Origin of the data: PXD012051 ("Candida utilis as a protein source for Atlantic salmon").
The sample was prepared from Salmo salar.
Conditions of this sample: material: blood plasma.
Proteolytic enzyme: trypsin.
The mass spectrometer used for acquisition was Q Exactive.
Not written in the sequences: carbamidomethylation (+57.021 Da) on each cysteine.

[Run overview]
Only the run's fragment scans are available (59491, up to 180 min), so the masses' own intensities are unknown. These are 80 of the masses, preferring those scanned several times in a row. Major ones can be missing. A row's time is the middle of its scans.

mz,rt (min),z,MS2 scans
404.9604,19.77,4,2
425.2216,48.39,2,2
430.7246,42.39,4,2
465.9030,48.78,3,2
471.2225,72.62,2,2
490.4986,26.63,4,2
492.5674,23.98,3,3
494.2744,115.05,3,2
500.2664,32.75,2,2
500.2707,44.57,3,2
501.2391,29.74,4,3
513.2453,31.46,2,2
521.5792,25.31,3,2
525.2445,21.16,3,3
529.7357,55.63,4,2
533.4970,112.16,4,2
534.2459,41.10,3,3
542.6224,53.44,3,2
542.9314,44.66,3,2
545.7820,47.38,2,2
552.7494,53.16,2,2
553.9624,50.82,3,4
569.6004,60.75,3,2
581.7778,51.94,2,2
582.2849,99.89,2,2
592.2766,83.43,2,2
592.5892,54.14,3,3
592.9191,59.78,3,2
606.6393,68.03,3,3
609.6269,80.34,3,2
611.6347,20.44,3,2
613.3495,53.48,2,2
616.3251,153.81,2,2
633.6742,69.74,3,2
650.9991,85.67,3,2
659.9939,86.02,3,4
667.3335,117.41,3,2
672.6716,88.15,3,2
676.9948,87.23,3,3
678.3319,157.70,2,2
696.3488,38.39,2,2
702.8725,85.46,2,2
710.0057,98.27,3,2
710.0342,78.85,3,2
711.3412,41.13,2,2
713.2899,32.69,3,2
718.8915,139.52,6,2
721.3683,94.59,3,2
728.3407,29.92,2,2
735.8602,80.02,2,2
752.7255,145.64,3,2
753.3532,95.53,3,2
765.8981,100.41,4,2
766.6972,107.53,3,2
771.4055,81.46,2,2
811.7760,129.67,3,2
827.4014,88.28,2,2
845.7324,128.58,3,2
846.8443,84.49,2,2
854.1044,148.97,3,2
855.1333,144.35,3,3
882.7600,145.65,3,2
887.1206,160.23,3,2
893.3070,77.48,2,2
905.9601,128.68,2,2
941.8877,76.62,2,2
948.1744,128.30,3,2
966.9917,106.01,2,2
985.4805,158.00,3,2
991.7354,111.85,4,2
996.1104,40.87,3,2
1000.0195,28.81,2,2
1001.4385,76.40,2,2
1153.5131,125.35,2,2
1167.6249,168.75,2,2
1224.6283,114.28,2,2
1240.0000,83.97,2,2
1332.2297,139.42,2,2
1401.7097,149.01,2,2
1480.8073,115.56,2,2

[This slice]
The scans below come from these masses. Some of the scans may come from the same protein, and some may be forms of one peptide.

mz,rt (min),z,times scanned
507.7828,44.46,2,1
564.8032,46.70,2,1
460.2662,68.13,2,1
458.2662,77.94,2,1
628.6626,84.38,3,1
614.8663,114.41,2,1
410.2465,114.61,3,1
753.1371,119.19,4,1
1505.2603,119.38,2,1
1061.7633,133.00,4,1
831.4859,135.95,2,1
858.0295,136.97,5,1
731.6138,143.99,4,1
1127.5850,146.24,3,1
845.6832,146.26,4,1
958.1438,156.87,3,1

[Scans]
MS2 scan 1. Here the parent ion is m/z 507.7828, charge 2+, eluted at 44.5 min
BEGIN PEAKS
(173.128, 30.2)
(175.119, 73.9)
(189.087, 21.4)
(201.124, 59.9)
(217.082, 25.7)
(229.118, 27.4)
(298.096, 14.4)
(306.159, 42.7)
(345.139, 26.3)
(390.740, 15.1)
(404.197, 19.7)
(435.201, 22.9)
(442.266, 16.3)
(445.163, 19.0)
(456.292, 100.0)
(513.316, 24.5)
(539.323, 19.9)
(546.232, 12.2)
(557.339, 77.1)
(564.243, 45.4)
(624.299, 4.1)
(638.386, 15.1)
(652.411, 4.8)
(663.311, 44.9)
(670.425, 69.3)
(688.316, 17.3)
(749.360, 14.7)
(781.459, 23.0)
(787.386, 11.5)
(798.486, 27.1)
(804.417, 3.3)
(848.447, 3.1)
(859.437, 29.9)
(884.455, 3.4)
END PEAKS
Annotated peaks: y1 +R (175.119), y4 +PAI (456.292), y5 +T (557.339), y6 +L (670.425), y7 +Q (798.486), b2 +TD (217.082), b3 +Q (345.139), y6-H2O (652.411), y7-NH3 (781.459), y7-H2O^2+ (390.740), a2 (189.087)
Assignment: TDQLTPAIR 99%

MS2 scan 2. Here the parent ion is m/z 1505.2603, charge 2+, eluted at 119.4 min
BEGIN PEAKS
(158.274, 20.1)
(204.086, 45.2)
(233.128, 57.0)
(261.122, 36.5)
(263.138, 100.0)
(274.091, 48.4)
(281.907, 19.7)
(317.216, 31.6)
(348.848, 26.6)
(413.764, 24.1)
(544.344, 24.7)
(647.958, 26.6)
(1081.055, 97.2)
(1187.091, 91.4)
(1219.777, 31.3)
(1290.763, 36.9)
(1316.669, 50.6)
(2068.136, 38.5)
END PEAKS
Annotated peaks: y3 +GLK (317.216), y5 +NL (544.344), y11 (1290.763), y19^2+ (1081.055), y21^2+ +PD (1187.091), b2 +YV (263.138), int(PY-CO) (233.128), int(PY) (261.122)
Assignment: YVIPYPDGPTDQQN[Deamidated]EPFKVFQNLGLK as its M+1 isotope 30%; alternatively YVIPYPDGPTDQ[Deamidated]QNEPFKVFQNLGLK as its M+1 isotope 10%; alternatively YVIPYPDGPTDQQ[Deamidated]NEPFKVFQNLGLK as its M+1 isotope 10%; alternatively YVIPYPDGPTDQQNEPFKVFQNLGLK as its M+2 isotope 10%
Either deamidation, or the instrument picked a heavier isotope.

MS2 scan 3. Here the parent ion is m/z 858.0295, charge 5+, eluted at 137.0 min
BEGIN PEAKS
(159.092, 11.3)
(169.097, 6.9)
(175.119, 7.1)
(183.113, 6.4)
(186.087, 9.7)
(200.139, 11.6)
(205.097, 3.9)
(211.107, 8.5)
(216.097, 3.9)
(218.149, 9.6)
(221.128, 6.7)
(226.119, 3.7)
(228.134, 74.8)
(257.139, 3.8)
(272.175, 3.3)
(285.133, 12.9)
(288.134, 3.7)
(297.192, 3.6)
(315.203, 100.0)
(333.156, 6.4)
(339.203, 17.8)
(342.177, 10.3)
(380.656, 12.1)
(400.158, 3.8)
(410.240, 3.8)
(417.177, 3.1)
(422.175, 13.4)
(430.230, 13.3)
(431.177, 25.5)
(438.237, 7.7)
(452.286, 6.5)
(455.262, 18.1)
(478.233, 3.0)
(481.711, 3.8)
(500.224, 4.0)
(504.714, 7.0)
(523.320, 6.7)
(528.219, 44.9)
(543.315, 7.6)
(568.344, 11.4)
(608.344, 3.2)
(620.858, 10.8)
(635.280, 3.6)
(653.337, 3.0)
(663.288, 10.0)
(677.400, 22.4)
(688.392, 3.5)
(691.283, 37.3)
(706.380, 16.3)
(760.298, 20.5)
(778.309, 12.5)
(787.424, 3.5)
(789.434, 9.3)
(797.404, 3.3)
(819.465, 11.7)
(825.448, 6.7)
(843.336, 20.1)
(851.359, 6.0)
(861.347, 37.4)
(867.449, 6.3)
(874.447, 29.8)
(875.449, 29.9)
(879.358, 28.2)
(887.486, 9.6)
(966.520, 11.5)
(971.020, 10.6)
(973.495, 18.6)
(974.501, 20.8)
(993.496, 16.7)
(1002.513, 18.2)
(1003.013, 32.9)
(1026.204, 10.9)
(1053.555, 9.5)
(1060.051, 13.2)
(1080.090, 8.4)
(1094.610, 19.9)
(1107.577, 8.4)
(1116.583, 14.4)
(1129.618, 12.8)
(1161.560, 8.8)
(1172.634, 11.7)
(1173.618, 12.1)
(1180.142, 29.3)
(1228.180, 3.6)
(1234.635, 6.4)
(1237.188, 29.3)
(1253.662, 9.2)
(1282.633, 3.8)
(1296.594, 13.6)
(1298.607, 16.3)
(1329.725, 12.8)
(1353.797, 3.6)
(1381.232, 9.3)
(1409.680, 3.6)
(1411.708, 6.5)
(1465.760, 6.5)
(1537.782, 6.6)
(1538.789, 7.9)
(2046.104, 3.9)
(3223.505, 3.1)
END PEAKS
Annotated peaks: y2 +AK (218.149), y3 +P (315.203), y4 +D (430.230), y5 +I (543.315), y6 +Y (706.380), y7 +I (819.465), y7^2+ (410.240), y8 +F (966.520), y9 +S (1053.555), y17^2+ (971.020), y20^2+ +AFV (1129.618), y21^2+ +T (1180.142), y23^2+ +WL (1329.725), y26^2+ +GNT (1465.760), y28^2+ +GS (1537.782), b2 +HF (285.133), b3 +D (400.158), b5 +GA (528.219), b6 +Y (691.283), b7 +S (778.309), b8 +T (879.358), y2-H2O (200.139), y3-H2O (297.192), y11-H2O (1234.635), y22-NH3^2+ (1228.180), b7-H2O (760.298), b7-H2O^2+ (380.656), b8-H2O (861.347), b8-H2O^2+ (431.177), b9-H2O^2+ (504.714), b24-H2O^2+ (1298.607), a2 (257.139), a5 (500.224), a6 (663.288), int(PA) (169.097), int(GQ) (186.087), int(FG) (205.097), int(NT) (216.097), int(TW) (288.134), int(FGQ) (333.156), Imm-W (159.092)
Assignment: HFDGAYSTFGQGSGNTWLTAFVLRSFGKAQSFIYIDPAK as its M+1 isotope 95%

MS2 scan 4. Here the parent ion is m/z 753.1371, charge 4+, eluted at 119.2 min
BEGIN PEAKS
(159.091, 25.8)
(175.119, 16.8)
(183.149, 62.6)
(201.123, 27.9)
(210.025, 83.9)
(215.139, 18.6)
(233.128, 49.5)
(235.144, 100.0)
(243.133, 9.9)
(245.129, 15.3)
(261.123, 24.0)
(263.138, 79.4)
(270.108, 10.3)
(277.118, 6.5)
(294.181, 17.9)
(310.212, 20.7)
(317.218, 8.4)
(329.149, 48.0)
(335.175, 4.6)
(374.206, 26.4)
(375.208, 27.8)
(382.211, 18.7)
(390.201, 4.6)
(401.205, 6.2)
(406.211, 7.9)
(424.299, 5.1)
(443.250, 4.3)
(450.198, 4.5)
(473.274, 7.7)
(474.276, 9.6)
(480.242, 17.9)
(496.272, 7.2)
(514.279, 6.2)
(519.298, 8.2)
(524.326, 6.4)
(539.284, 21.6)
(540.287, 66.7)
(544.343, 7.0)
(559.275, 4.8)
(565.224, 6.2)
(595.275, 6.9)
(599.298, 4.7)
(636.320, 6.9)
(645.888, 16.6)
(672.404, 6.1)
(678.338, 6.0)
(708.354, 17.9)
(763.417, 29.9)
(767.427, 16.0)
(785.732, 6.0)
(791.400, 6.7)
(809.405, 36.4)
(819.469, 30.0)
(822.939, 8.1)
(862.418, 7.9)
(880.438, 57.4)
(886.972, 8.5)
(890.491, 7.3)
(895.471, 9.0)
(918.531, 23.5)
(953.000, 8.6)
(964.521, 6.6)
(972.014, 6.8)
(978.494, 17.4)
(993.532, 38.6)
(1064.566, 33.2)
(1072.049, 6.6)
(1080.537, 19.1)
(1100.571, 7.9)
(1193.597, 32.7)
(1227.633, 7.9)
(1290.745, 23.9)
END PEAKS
Annotated peaks: y3 +GLK (317.218), y5 +NL (544.343), y6 +Q (672.404), y7 +F (819.469), y8 +V (918.531), y11 +PFK (1290.745), y11^2+ (645.888), y13^2+ +NE (767.427), y15^2+ +QQ (895.471), y16^2+ +D (953.000), y19^2+ +GPT (1080.537), y21^3+ +PD (791.400), b2 +YV (263.138), b4 +IP (473.274), y14-NH3^2+ (822.939), y15-NH3^2+ (886.972), y19-NH3^2+ (1072.049), b2-H2O (245.129), a2 (235.144), int(PDG) (270.108), int(VIP) (310.212), int(IPY) (374.206)
Assignment: YVIPYPDGPTDQQNEPFKVFQNLGLK as its M+2 isotope 99%

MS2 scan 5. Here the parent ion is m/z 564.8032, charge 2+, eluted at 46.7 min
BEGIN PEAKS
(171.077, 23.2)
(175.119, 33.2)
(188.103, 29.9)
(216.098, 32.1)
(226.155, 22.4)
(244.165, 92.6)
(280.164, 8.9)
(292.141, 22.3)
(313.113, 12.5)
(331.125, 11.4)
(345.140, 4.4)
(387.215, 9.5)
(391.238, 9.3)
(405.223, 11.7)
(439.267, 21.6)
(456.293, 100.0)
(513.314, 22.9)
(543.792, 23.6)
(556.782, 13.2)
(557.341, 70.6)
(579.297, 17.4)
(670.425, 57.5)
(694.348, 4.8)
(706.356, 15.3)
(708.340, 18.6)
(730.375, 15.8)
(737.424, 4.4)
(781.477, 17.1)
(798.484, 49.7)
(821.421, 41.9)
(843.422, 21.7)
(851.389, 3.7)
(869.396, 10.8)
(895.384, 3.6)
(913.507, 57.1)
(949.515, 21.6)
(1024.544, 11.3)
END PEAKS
Relative to scan 1, the neutral mass is about 114.04 Da heavier. Recurring here: scan 1's y1, y4, y5, y6 and y7. Shifted by that mass: scan 1's b2 to 331.125 (b3 here).
Annotated peaks: y1 +R (175.119), y4 +PAI (456.293), y5 +T (557.341), y6 +L (670.425), y7 +Q (798.484), y8 +D (913.507), b2 +NT (216.098), b3 +D (331.125), y4-NH3 (439.267), b3-H2O (313.113), a2 (188.103), int(TDQ) (345.140)
Assignment: NTDQLTPAIR 99%

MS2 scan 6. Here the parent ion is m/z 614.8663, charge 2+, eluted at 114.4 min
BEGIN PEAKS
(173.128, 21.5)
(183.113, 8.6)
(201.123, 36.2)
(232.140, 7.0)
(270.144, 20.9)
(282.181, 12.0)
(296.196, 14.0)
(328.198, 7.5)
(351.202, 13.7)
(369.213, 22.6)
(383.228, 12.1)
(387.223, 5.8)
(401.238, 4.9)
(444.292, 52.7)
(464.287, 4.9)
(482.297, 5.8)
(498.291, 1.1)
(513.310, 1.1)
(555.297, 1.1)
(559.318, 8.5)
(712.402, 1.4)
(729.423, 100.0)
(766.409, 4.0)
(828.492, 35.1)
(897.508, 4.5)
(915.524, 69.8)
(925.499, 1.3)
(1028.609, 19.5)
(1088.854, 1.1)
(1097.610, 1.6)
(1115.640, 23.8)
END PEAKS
Annotated peaks: y2 +GR (232.140), y4 +VL (444.292), y5 +D (559.318), y7 +LG (729.423), y8 +V (828.492), y9 +S (915.524), y10 +L (1028.609), y11 +S (1115.640), b2 +IS (201.123), b4 +LS (401.238), y3-NH3 (328.198), y7-NH3 (712.402), y9-H2O (897.508), b2-H2O (183.113), b3-H2O (296.196), b4-H2O (383.228), b5-H2O (482.297), a2 (173.128), int(SLSV) (387.223)
Assignment: ISLSVLGDVLGR 99%

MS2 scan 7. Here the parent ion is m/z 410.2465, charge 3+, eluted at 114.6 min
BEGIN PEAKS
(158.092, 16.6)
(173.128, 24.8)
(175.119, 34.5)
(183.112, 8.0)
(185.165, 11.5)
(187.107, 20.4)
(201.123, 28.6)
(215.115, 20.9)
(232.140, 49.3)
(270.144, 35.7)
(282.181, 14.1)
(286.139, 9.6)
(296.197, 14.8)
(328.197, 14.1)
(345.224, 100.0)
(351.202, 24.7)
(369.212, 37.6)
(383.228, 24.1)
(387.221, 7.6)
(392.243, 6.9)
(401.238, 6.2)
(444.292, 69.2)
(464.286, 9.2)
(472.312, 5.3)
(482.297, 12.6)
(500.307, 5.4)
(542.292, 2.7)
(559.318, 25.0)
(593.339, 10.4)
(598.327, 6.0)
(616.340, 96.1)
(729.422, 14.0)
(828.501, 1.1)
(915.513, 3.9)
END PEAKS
The same neutral mass as scan 6, in a different charge state and at about the same time. Shared peaks include scan 6's b2, b4, y2, y4, y5 and y7.
Annotated peaks: y1 +R (175.119), y2 +G (232.140), y3 +L (345.224), y4 +V (444.292), y5 +D (559.318), y6 +G (616.340), y7 +L (729.422), b2 +IS (201.123), b4 +LS (401.238), b5 +V (500.307), y1-NH3 (158.092), y2-NH3 (215.115), y3-NH3 (328.197), y5-NH3 (542.292), y6-H2O (598.327), b2-H2O (183.112), b3-H2O (296.197), b4-H2O (383.228), b5-H2O (482.297), a2 (173.128), a5 (472.312), int(SV) (187.107), int(LGD) (286.139), int(SLSV) (387.221)
Assignment: ISLSVLGDVLGR 99%

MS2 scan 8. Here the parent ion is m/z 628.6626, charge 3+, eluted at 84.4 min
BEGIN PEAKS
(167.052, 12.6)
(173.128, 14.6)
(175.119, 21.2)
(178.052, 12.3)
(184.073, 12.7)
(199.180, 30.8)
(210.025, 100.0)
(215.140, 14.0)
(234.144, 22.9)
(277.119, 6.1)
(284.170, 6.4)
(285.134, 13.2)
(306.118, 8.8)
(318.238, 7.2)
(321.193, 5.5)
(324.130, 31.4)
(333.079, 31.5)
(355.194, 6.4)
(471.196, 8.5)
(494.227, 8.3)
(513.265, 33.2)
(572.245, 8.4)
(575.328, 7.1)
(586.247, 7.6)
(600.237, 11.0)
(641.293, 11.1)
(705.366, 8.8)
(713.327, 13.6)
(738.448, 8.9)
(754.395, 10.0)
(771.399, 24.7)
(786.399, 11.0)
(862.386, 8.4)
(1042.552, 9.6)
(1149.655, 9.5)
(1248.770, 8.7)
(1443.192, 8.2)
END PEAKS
Annotated peaks: y2 +SK (234.144), y6 (771.399), y9 +ATV (1042.552), b3 +GEH (324.130), b4 +F (471.196), b5 +E (600.237), b6 +L (713.327), y9-NH3^2+ (513.265), b3-H2O (306.118), a5 (572.245)
Assignment: GEHFELKATVFNYLSK as its M+1 isotope 90%

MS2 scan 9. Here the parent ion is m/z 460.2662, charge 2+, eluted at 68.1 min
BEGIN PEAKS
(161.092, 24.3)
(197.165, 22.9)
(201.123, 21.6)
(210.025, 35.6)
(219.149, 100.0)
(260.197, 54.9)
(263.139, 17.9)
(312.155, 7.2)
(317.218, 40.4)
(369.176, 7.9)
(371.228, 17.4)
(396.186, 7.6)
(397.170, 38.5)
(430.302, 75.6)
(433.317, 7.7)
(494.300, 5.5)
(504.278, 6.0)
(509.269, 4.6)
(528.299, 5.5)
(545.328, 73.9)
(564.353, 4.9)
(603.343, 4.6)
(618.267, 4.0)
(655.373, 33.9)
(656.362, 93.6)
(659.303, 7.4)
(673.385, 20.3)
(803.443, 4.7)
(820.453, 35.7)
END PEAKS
Annotated peaks: y2 +LK (260.197), y3 +G (317.218), y4 +L (430.302), y5 +N[Deamidated] (545.328), y6 +Q (673.385), y7 +F (820.453), y5-NH3 (528.299), y6-NH3 (656.362), a2 (219.149)
Assignment: VFQN[Deamidated]LGLK 99%

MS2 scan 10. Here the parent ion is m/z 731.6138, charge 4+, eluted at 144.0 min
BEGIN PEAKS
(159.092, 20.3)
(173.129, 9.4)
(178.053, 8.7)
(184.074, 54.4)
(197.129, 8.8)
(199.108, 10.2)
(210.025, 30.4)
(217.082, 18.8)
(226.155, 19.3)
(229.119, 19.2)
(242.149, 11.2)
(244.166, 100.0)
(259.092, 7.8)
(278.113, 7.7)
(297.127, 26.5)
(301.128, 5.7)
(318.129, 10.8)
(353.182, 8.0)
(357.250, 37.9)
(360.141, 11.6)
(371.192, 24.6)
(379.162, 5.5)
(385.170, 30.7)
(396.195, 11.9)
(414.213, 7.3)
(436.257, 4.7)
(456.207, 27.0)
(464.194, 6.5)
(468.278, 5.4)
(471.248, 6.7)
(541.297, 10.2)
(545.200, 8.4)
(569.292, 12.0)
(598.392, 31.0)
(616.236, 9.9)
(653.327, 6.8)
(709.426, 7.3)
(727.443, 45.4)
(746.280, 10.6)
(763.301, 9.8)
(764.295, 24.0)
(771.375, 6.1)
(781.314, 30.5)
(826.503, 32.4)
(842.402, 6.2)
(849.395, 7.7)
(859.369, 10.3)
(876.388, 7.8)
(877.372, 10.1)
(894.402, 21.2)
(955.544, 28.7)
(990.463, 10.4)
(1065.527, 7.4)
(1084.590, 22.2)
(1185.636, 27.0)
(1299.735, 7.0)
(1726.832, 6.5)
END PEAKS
Annotated peaks: y2 +PK (244.166), y3 +L (357.250), y5 +LQ (598.392), y7 +VE (826.503), y8 +E (955.544), y9 +E (1084.590), y10 +T (1185.636), b2 +TD (217.082), b3 +T (318.129), b6 +YNW (781.314), b7 +L (894.402), y2-H2O (226.155), y4-NH3 (468.278), y6-H2O (709.426), b6-H2O (763.301), b6-NH3 (764.295), b7-H2O (876.388), b7-NH3 (877.372), b8-NH3 (990.463), int(PT) (199.108), int(EV) (229.119), int(LQ) (242.149), int(EE) (259.092), int(YN) (278.113), int(NW) (301.128), int(ELQ-H2O) (353.182), int(TEE) (360.141), int(ELQ) (371.192), int(TYN) (379.162), int(PTGE) (385.170), int(NWL) (414.213), int(PTGEA) (456.207), int(YNW) (464.194), int(EVEL) (471.248), int(PTGEAL) (569.292), Imm-W (159.092)
Assignment: TDTYNWLLCPTGEALTEEVELQLPK as its M+3 isotope 99%

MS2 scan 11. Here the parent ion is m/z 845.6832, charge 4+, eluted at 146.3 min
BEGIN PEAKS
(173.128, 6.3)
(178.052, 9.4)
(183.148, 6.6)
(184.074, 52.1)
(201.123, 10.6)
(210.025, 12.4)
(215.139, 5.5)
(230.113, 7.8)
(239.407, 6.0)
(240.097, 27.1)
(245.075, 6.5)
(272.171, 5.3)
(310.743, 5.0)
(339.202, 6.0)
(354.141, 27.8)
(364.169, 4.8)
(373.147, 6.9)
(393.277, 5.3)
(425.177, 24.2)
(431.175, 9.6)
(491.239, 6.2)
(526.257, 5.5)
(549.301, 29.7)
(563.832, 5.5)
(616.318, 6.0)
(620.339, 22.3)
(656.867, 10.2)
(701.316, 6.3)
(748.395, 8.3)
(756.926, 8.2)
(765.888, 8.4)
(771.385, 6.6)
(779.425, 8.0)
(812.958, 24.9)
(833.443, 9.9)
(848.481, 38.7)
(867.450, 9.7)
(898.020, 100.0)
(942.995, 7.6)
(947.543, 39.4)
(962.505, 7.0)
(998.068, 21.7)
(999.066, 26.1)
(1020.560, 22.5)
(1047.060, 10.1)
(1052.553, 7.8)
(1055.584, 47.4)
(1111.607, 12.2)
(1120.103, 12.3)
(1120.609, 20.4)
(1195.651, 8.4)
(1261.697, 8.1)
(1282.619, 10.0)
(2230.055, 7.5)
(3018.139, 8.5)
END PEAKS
Annotated peaks: y11^2+ (656.867), y14^2+ +LQA (812.958), y15^2+ +A (848.481), y16^2+ +V (898.020), y17^2+ +V (947.543), y18^2+ +T (998.068), y19^2+ +D (1055.584), y6-NH3 (748.395), y19-NH3^2+ (1047.060), b2-NH3 (240.097), b3-NH3 (354.141), b4-NH3 (425.177), int(TV-CO) (173.128), int(TV) (201.123), int(TQ) (230.113)
Assignment: QQNAYGGFSSTQDTVVALQALALYSTRVFSR as its M+1 isotope 50%; alternatively QQNAYGGFSSTQ[Deamidated]DTVVALQALALYSTRVFSR 10%
Either deamidation, or the instrument picked a heavier isotope.

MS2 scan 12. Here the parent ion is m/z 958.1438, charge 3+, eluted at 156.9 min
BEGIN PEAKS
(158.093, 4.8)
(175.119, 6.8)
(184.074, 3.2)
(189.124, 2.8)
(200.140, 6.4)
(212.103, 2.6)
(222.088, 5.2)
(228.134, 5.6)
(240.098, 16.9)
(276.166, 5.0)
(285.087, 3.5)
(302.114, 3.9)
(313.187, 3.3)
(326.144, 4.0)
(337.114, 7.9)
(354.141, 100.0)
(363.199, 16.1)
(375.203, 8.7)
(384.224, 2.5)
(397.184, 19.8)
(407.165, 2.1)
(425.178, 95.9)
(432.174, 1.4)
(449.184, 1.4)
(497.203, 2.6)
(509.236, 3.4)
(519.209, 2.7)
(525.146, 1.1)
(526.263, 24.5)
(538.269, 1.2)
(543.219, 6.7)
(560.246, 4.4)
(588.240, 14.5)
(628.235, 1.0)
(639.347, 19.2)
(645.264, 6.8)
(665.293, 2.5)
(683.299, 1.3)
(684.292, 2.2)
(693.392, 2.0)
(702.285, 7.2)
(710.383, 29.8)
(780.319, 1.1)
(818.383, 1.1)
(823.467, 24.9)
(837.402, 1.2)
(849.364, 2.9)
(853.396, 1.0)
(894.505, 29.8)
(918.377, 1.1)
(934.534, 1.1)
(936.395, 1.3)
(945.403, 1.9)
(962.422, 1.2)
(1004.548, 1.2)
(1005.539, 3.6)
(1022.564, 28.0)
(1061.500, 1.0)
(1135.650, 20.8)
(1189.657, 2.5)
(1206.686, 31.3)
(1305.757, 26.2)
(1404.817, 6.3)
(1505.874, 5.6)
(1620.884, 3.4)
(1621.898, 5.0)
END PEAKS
Annotated peaks: y1 +R (175.119), y2 +T (276.166), y3 +S (363.199), y4 +Y (526.263), y5 +L (639.347), y6 +A (710.383), y7 +L (823.467), y8 +A (894.505), y9 +Q (1022.564), y10 +L (1135.650), y11 +A (1206.686), y12 +V (1305.757), y13 +V (1404.817), y14 +T (1505.874), y15 +D (1620.884), b2 +[Gln->pyro-Glu]-QQ (240.098), b3 +N (354.141), b4 +A (425.178), b5 +Y (588.240), b6 +G (645.264), b7 +G (702.285), y1-NH3 (158.093), y4-NH3 (509.236), y9-H2O (1004.548), y9-NH3 (1005.539), y11-NH3 (1189.657), b2-H2O (222.088), b3-NH3 (337.114), b4-H2O (407.165), b6-NH3 (628.235), b9-H2O (918.377), a2 (212.103), a3 (326.144), a4 (397.184), a5 (560.246), int(ALQ) (313.187), int(ALQA) (384.224), int(STQD) (432.174), y15 isotope (1621.898)
Assignment: [Gln->pyro-Glu]-QQNAYGGFSSTQDTVVALQALALYSTR 99%

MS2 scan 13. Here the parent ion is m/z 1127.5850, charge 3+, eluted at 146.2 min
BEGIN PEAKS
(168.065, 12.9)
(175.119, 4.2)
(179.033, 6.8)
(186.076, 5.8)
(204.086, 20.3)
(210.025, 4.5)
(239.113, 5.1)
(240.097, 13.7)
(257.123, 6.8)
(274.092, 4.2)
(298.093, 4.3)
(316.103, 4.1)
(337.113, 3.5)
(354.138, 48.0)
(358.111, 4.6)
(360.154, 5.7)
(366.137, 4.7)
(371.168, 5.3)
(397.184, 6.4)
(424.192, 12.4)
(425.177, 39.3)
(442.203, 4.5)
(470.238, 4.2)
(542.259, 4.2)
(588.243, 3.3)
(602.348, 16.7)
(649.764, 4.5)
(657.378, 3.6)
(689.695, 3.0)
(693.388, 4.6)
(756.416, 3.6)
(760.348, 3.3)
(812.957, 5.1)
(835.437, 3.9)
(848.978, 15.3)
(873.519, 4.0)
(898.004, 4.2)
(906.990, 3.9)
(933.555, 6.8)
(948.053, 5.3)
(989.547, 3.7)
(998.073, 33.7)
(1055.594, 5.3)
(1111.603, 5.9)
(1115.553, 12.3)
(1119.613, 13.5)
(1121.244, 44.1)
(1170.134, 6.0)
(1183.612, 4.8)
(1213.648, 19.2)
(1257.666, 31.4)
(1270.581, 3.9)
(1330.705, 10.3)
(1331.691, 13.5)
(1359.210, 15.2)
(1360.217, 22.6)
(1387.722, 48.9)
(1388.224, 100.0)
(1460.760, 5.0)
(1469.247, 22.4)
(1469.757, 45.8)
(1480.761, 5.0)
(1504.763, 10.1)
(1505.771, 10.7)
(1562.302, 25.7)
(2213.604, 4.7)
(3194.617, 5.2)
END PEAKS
Annotated peaks: y1 +R (175.119), y13^2+ (756.416), y14^2+ +L (812.957), y16^2+ +VA (898.004), y18^2+ +TV (998.073), y19^2+ +D (1055.594), y20^2+ +Q (1119.613), y21^2+ +T (1170.134), y22^2+ +S (1213.648), y24^2+ +FS (1330.705), y25^2+ +G (1359.210), y26^2+ +G (1387.722), y27^2+ +Y (1469.247), y28^2+ +A (1504.763), b2 +QQ (257.123), b3 +N (371.168), b4 +A (442.203), y7-NH3 (835.437), y9-NH3 (1111.603), y18-NH3^2+ (989.547), y27-NH3^2+ (1460.760), b2-H2O (239.113), b2-NH3 (240.097), b3-NH3 (354.138), b4-H2O (424.192), b4-NH3 (425.177), b5-NH3 (588.243), p-NH3^3+ (1121.244), y26^2+ isotope (1388.224), y27^2+ isotope (1469.757)
Assignment: QQNAYGGFSSTQDTVVALQALALYSTRVFSR as its M+2 isotope 90%

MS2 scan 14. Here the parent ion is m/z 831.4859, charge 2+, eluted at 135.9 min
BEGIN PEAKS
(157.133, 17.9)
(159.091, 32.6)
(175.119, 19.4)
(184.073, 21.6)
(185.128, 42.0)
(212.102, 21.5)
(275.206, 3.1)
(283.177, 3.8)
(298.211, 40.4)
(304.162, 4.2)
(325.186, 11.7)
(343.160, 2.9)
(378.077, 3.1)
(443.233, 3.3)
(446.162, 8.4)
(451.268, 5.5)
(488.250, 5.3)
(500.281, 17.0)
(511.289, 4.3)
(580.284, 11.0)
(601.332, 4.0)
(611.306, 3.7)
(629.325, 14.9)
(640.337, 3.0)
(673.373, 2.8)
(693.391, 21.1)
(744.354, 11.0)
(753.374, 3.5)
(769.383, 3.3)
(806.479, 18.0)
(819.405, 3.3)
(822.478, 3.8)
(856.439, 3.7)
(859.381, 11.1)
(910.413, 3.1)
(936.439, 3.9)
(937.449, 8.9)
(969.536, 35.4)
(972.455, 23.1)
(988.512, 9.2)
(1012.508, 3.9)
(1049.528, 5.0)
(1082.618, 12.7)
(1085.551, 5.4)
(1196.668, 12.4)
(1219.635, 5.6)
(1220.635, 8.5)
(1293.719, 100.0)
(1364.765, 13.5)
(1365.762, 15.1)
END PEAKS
Annotated peaks: y1 +R (175.119), y3 +YL (451.268), y5 +LE (693.391), y6 +I (806.479), y7 +Y (969.536), y8 +I (1082.618), y9 +N (1196.668), y10 +P (1293.719), y11 +A (1364.765), b2 +AL (185.128), b3 +L (298.211), a2 (157.133), p-H2O^2+ (822.478), int(PN) (212.102), int(PNI) (325.186), int(PNIY) (488.250), int(PNIYI) (601.332), y11 isotope (1365.762)
Assignment: ALLAPNIYILEYLR 99%

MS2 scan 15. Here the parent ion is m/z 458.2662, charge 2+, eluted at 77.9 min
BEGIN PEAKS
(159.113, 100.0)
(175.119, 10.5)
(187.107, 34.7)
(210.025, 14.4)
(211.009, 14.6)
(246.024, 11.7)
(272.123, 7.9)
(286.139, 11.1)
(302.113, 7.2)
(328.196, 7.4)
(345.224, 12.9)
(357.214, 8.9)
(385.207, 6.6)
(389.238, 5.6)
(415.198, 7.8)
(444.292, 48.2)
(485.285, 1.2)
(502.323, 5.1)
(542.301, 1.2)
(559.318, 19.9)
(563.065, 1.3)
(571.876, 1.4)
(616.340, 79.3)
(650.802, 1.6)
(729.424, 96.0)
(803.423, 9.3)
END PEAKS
Compared with scan 7, the neutral mass is about 313.20 Da lighter. Recurring here: that scan's y1, y3, y4, y5, y6 and y7. Shifted by that mass: scan 7's b5 to 187.107 (b2 here).
Annotated peaks: y1 +R (175.119), y3 +LG (345.224), y4 +V (444.292), y5 +D (559.318), y6 +G (616.340), y7 +L (729.424), b2 +SV (187.107), b4 +LG (357.214), y3-NH3 (328.196), a2 (159.113), int(GDV) (272.123), int(LGD) (286.139), int(VLGD) (385.207)
Assignment: SVLGDVLGR 99%

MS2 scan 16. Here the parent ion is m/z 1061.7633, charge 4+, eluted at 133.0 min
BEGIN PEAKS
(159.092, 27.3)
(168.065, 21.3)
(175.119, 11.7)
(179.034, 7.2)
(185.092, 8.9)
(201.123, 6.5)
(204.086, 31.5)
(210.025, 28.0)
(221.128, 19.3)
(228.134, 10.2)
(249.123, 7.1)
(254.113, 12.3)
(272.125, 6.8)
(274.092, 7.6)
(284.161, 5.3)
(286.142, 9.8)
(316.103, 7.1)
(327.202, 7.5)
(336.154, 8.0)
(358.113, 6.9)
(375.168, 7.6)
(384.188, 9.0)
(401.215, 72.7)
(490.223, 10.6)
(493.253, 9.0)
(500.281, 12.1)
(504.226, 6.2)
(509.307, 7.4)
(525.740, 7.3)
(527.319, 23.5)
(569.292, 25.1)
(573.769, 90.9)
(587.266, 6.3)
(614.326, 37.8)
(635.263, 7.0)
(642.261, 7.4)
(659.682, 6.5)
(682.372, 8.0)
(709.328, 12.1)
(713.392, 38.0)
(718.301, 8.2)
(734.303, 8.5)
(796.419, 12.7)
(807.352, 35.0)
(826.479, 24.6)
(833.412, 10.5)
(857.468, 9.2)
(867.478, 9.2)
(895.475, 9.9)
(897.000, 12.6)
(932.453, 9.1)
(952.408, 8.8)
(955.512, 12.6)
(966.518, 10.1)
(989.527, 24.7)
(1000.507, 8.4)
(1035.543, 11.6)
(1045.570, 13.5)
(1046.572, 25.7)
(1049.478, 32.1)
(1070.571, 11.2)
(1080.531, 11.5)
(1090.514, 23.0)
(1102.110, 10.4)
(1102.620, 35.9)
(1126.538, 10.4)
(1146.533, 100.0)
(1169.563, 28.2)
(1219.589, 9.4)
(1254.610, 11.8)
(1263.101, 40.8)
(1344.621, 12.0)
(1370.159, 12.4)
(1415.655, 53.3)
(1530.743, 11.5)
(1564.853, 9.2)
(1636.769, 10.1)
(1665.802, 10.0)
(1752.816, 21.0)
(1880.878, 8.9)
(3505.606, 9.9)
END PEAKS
Annotated peaks: y1 +R (175.119), y3 +PE (401.215), y4 +V (500.281), y5 +N (614.326), y6 +V (713.392), y7 +I (826.479), y8 +E (955.512), y11 +CDN (1344.621), y12 +A (1415.655), y14 +HI (1665.802), y14^2+ (833.412), y15 +S (1752.816), y20^2+ (1126.538), y22^2+ +VS (1219.589), y23^2+ +S (1263.101), b2 +TF (249.123), b3 +S (336.154), b29^2+ (1530.743), y3-NH3 (384.188), y16-H2O^2+ (932.453), y23-NH3^2+ (1254.610), b4-H2O (504.226), b7-H2O (807.352), b10-H2O (1090.514), b31-NH3^2+ (1636.769), a2 (221.128), int(AEA-H2O) (254.113), int(AEA) (272.125), int(PSV) (284.161), int(LGD) (286.142), int(LNV) (327.202), int(SWT) (375.168), int(PSVLGD) (569.292), Imm-W (159.092)
Assignment: TFSWTMAPSVLGDLNVSVSAEAVQ[Deamidated]SHIACDNEIVNVPER 45%; alternatively TFSWTMAPSVLGDLN[Deamidated]VSVSAEAVQSHIACDNEIVNVPER 10%; alternatively TFSWTMAPSVLGDLNVSVSAEAVQSHIACDNEIVNVPER as its M+1 isotope 10%

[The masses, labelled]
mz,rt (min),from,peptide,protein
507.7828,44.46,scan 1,TDQLTPAIR,Alpha-2-macroglobulin isoform X2 (A0ABM3FAW6)
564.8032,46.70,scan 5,NTDQLTPAIR,Alpha-2-macroglobulin isoform X2 (A0ABM3FAW6)
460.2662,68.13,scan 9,VFQN[Deamidated]LGLK,Alpha-2-macroglobulin isoform X2 (A0ABM3FAW6)
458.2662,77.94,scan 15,SVLGDVLGR,Alpha-2-macroglobulin isoform X2 (A0ABM3FAW6)
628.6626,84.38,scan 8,GEHFELKATVFNYLSK as its M+1 isotope,Alpha-2-macroglobulin isoform X2 (A0ABM3FAW6)
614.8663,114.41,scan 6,ISLSVLGDVLGR,Alpha-2-macroglobulin isoform X2 (A0ABM3FAW6)
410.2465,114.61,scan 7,ISLSVLGDVLGR,Alpha-2-macroglobulin isoform X2 (A0ABM3FAW6)
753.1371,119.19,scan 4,YVIPYPDGPTDQQNEPFKVFQNLGLK as its M+2 isotope,Alpha-2-macroglobulin isoform X2 (A0ABM3FAW6)
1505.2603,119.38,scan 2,YVIPYPDGPTDQQN[Deamidated]EPFKVFQNLGLK as its M+1 isotope (only a guess),"Alpha-2-macroglobulin isoform X2 (A0ABM3FAW6), if the peptide is right"
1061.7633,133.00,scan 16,TFSWTMAPSVLGDLNVSVSAEAVQ[Deamidated]SHIACDNEIVNVPER (only a guess),"Alpha-2-macroglobulin isoform X2 (A0ABM3FAW6), if the peptide is right"
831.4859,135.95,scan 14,ALLAPNIYILEYLR,Alpha-2-macroglobulin isoform X2 (A0ABM3FAW6)
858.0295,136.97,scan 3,HFDGAYSTFGQGSGNTWLTAFVLRSFGKAQSFIYIDPAK as its M+1 isotope,Alpha-2-macroglobulin isoform X2 (A0ABM3FAW6)
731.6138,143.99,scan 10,TDTYNWLLCPTGEALTEEVELQLPK as its M+3 isotope,Alpha-2-macroglobulin isoform X2 (A0ABM3FAW6)
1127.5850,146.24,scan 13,QQNAYGGFSSTQDTVVALQALALYSTRVFSR as its M+2 isotope,Alpha-2-macroglobulin isoform X2 (A0ABM3FAW6)
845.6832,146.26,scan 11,QQNAYGGFSSTQDTVVALQALALYSTRVFSR as its M+1 isotope (only a guess),"Alpha-2-macroglobulin isoform X2 (A0ABM3FAW6), if the peptide is right"
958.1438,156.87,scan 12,[Gln->pyro-Glu]-QQNAYGGFSSTQDTVVALQALALYSTR,Alpha-2-macroglobulin isoform X2 (A0ABM3FAW6)

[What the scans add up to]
- Scans 1, 3, 4, 5, 6, 7, 8, 9, 10, 12, 13, 14 and 15: 12 peptides of Alpha-2-macroglobulin isoform X2 (LOC106612536, A0ABM3FAW6). These scans cover residues 664-689, 822-837, 930-954, 963-974, 995-1018, 1037-1075 and 1237-1267 of its 1463 residues. Scans 2, 11 and 16 may belong here too.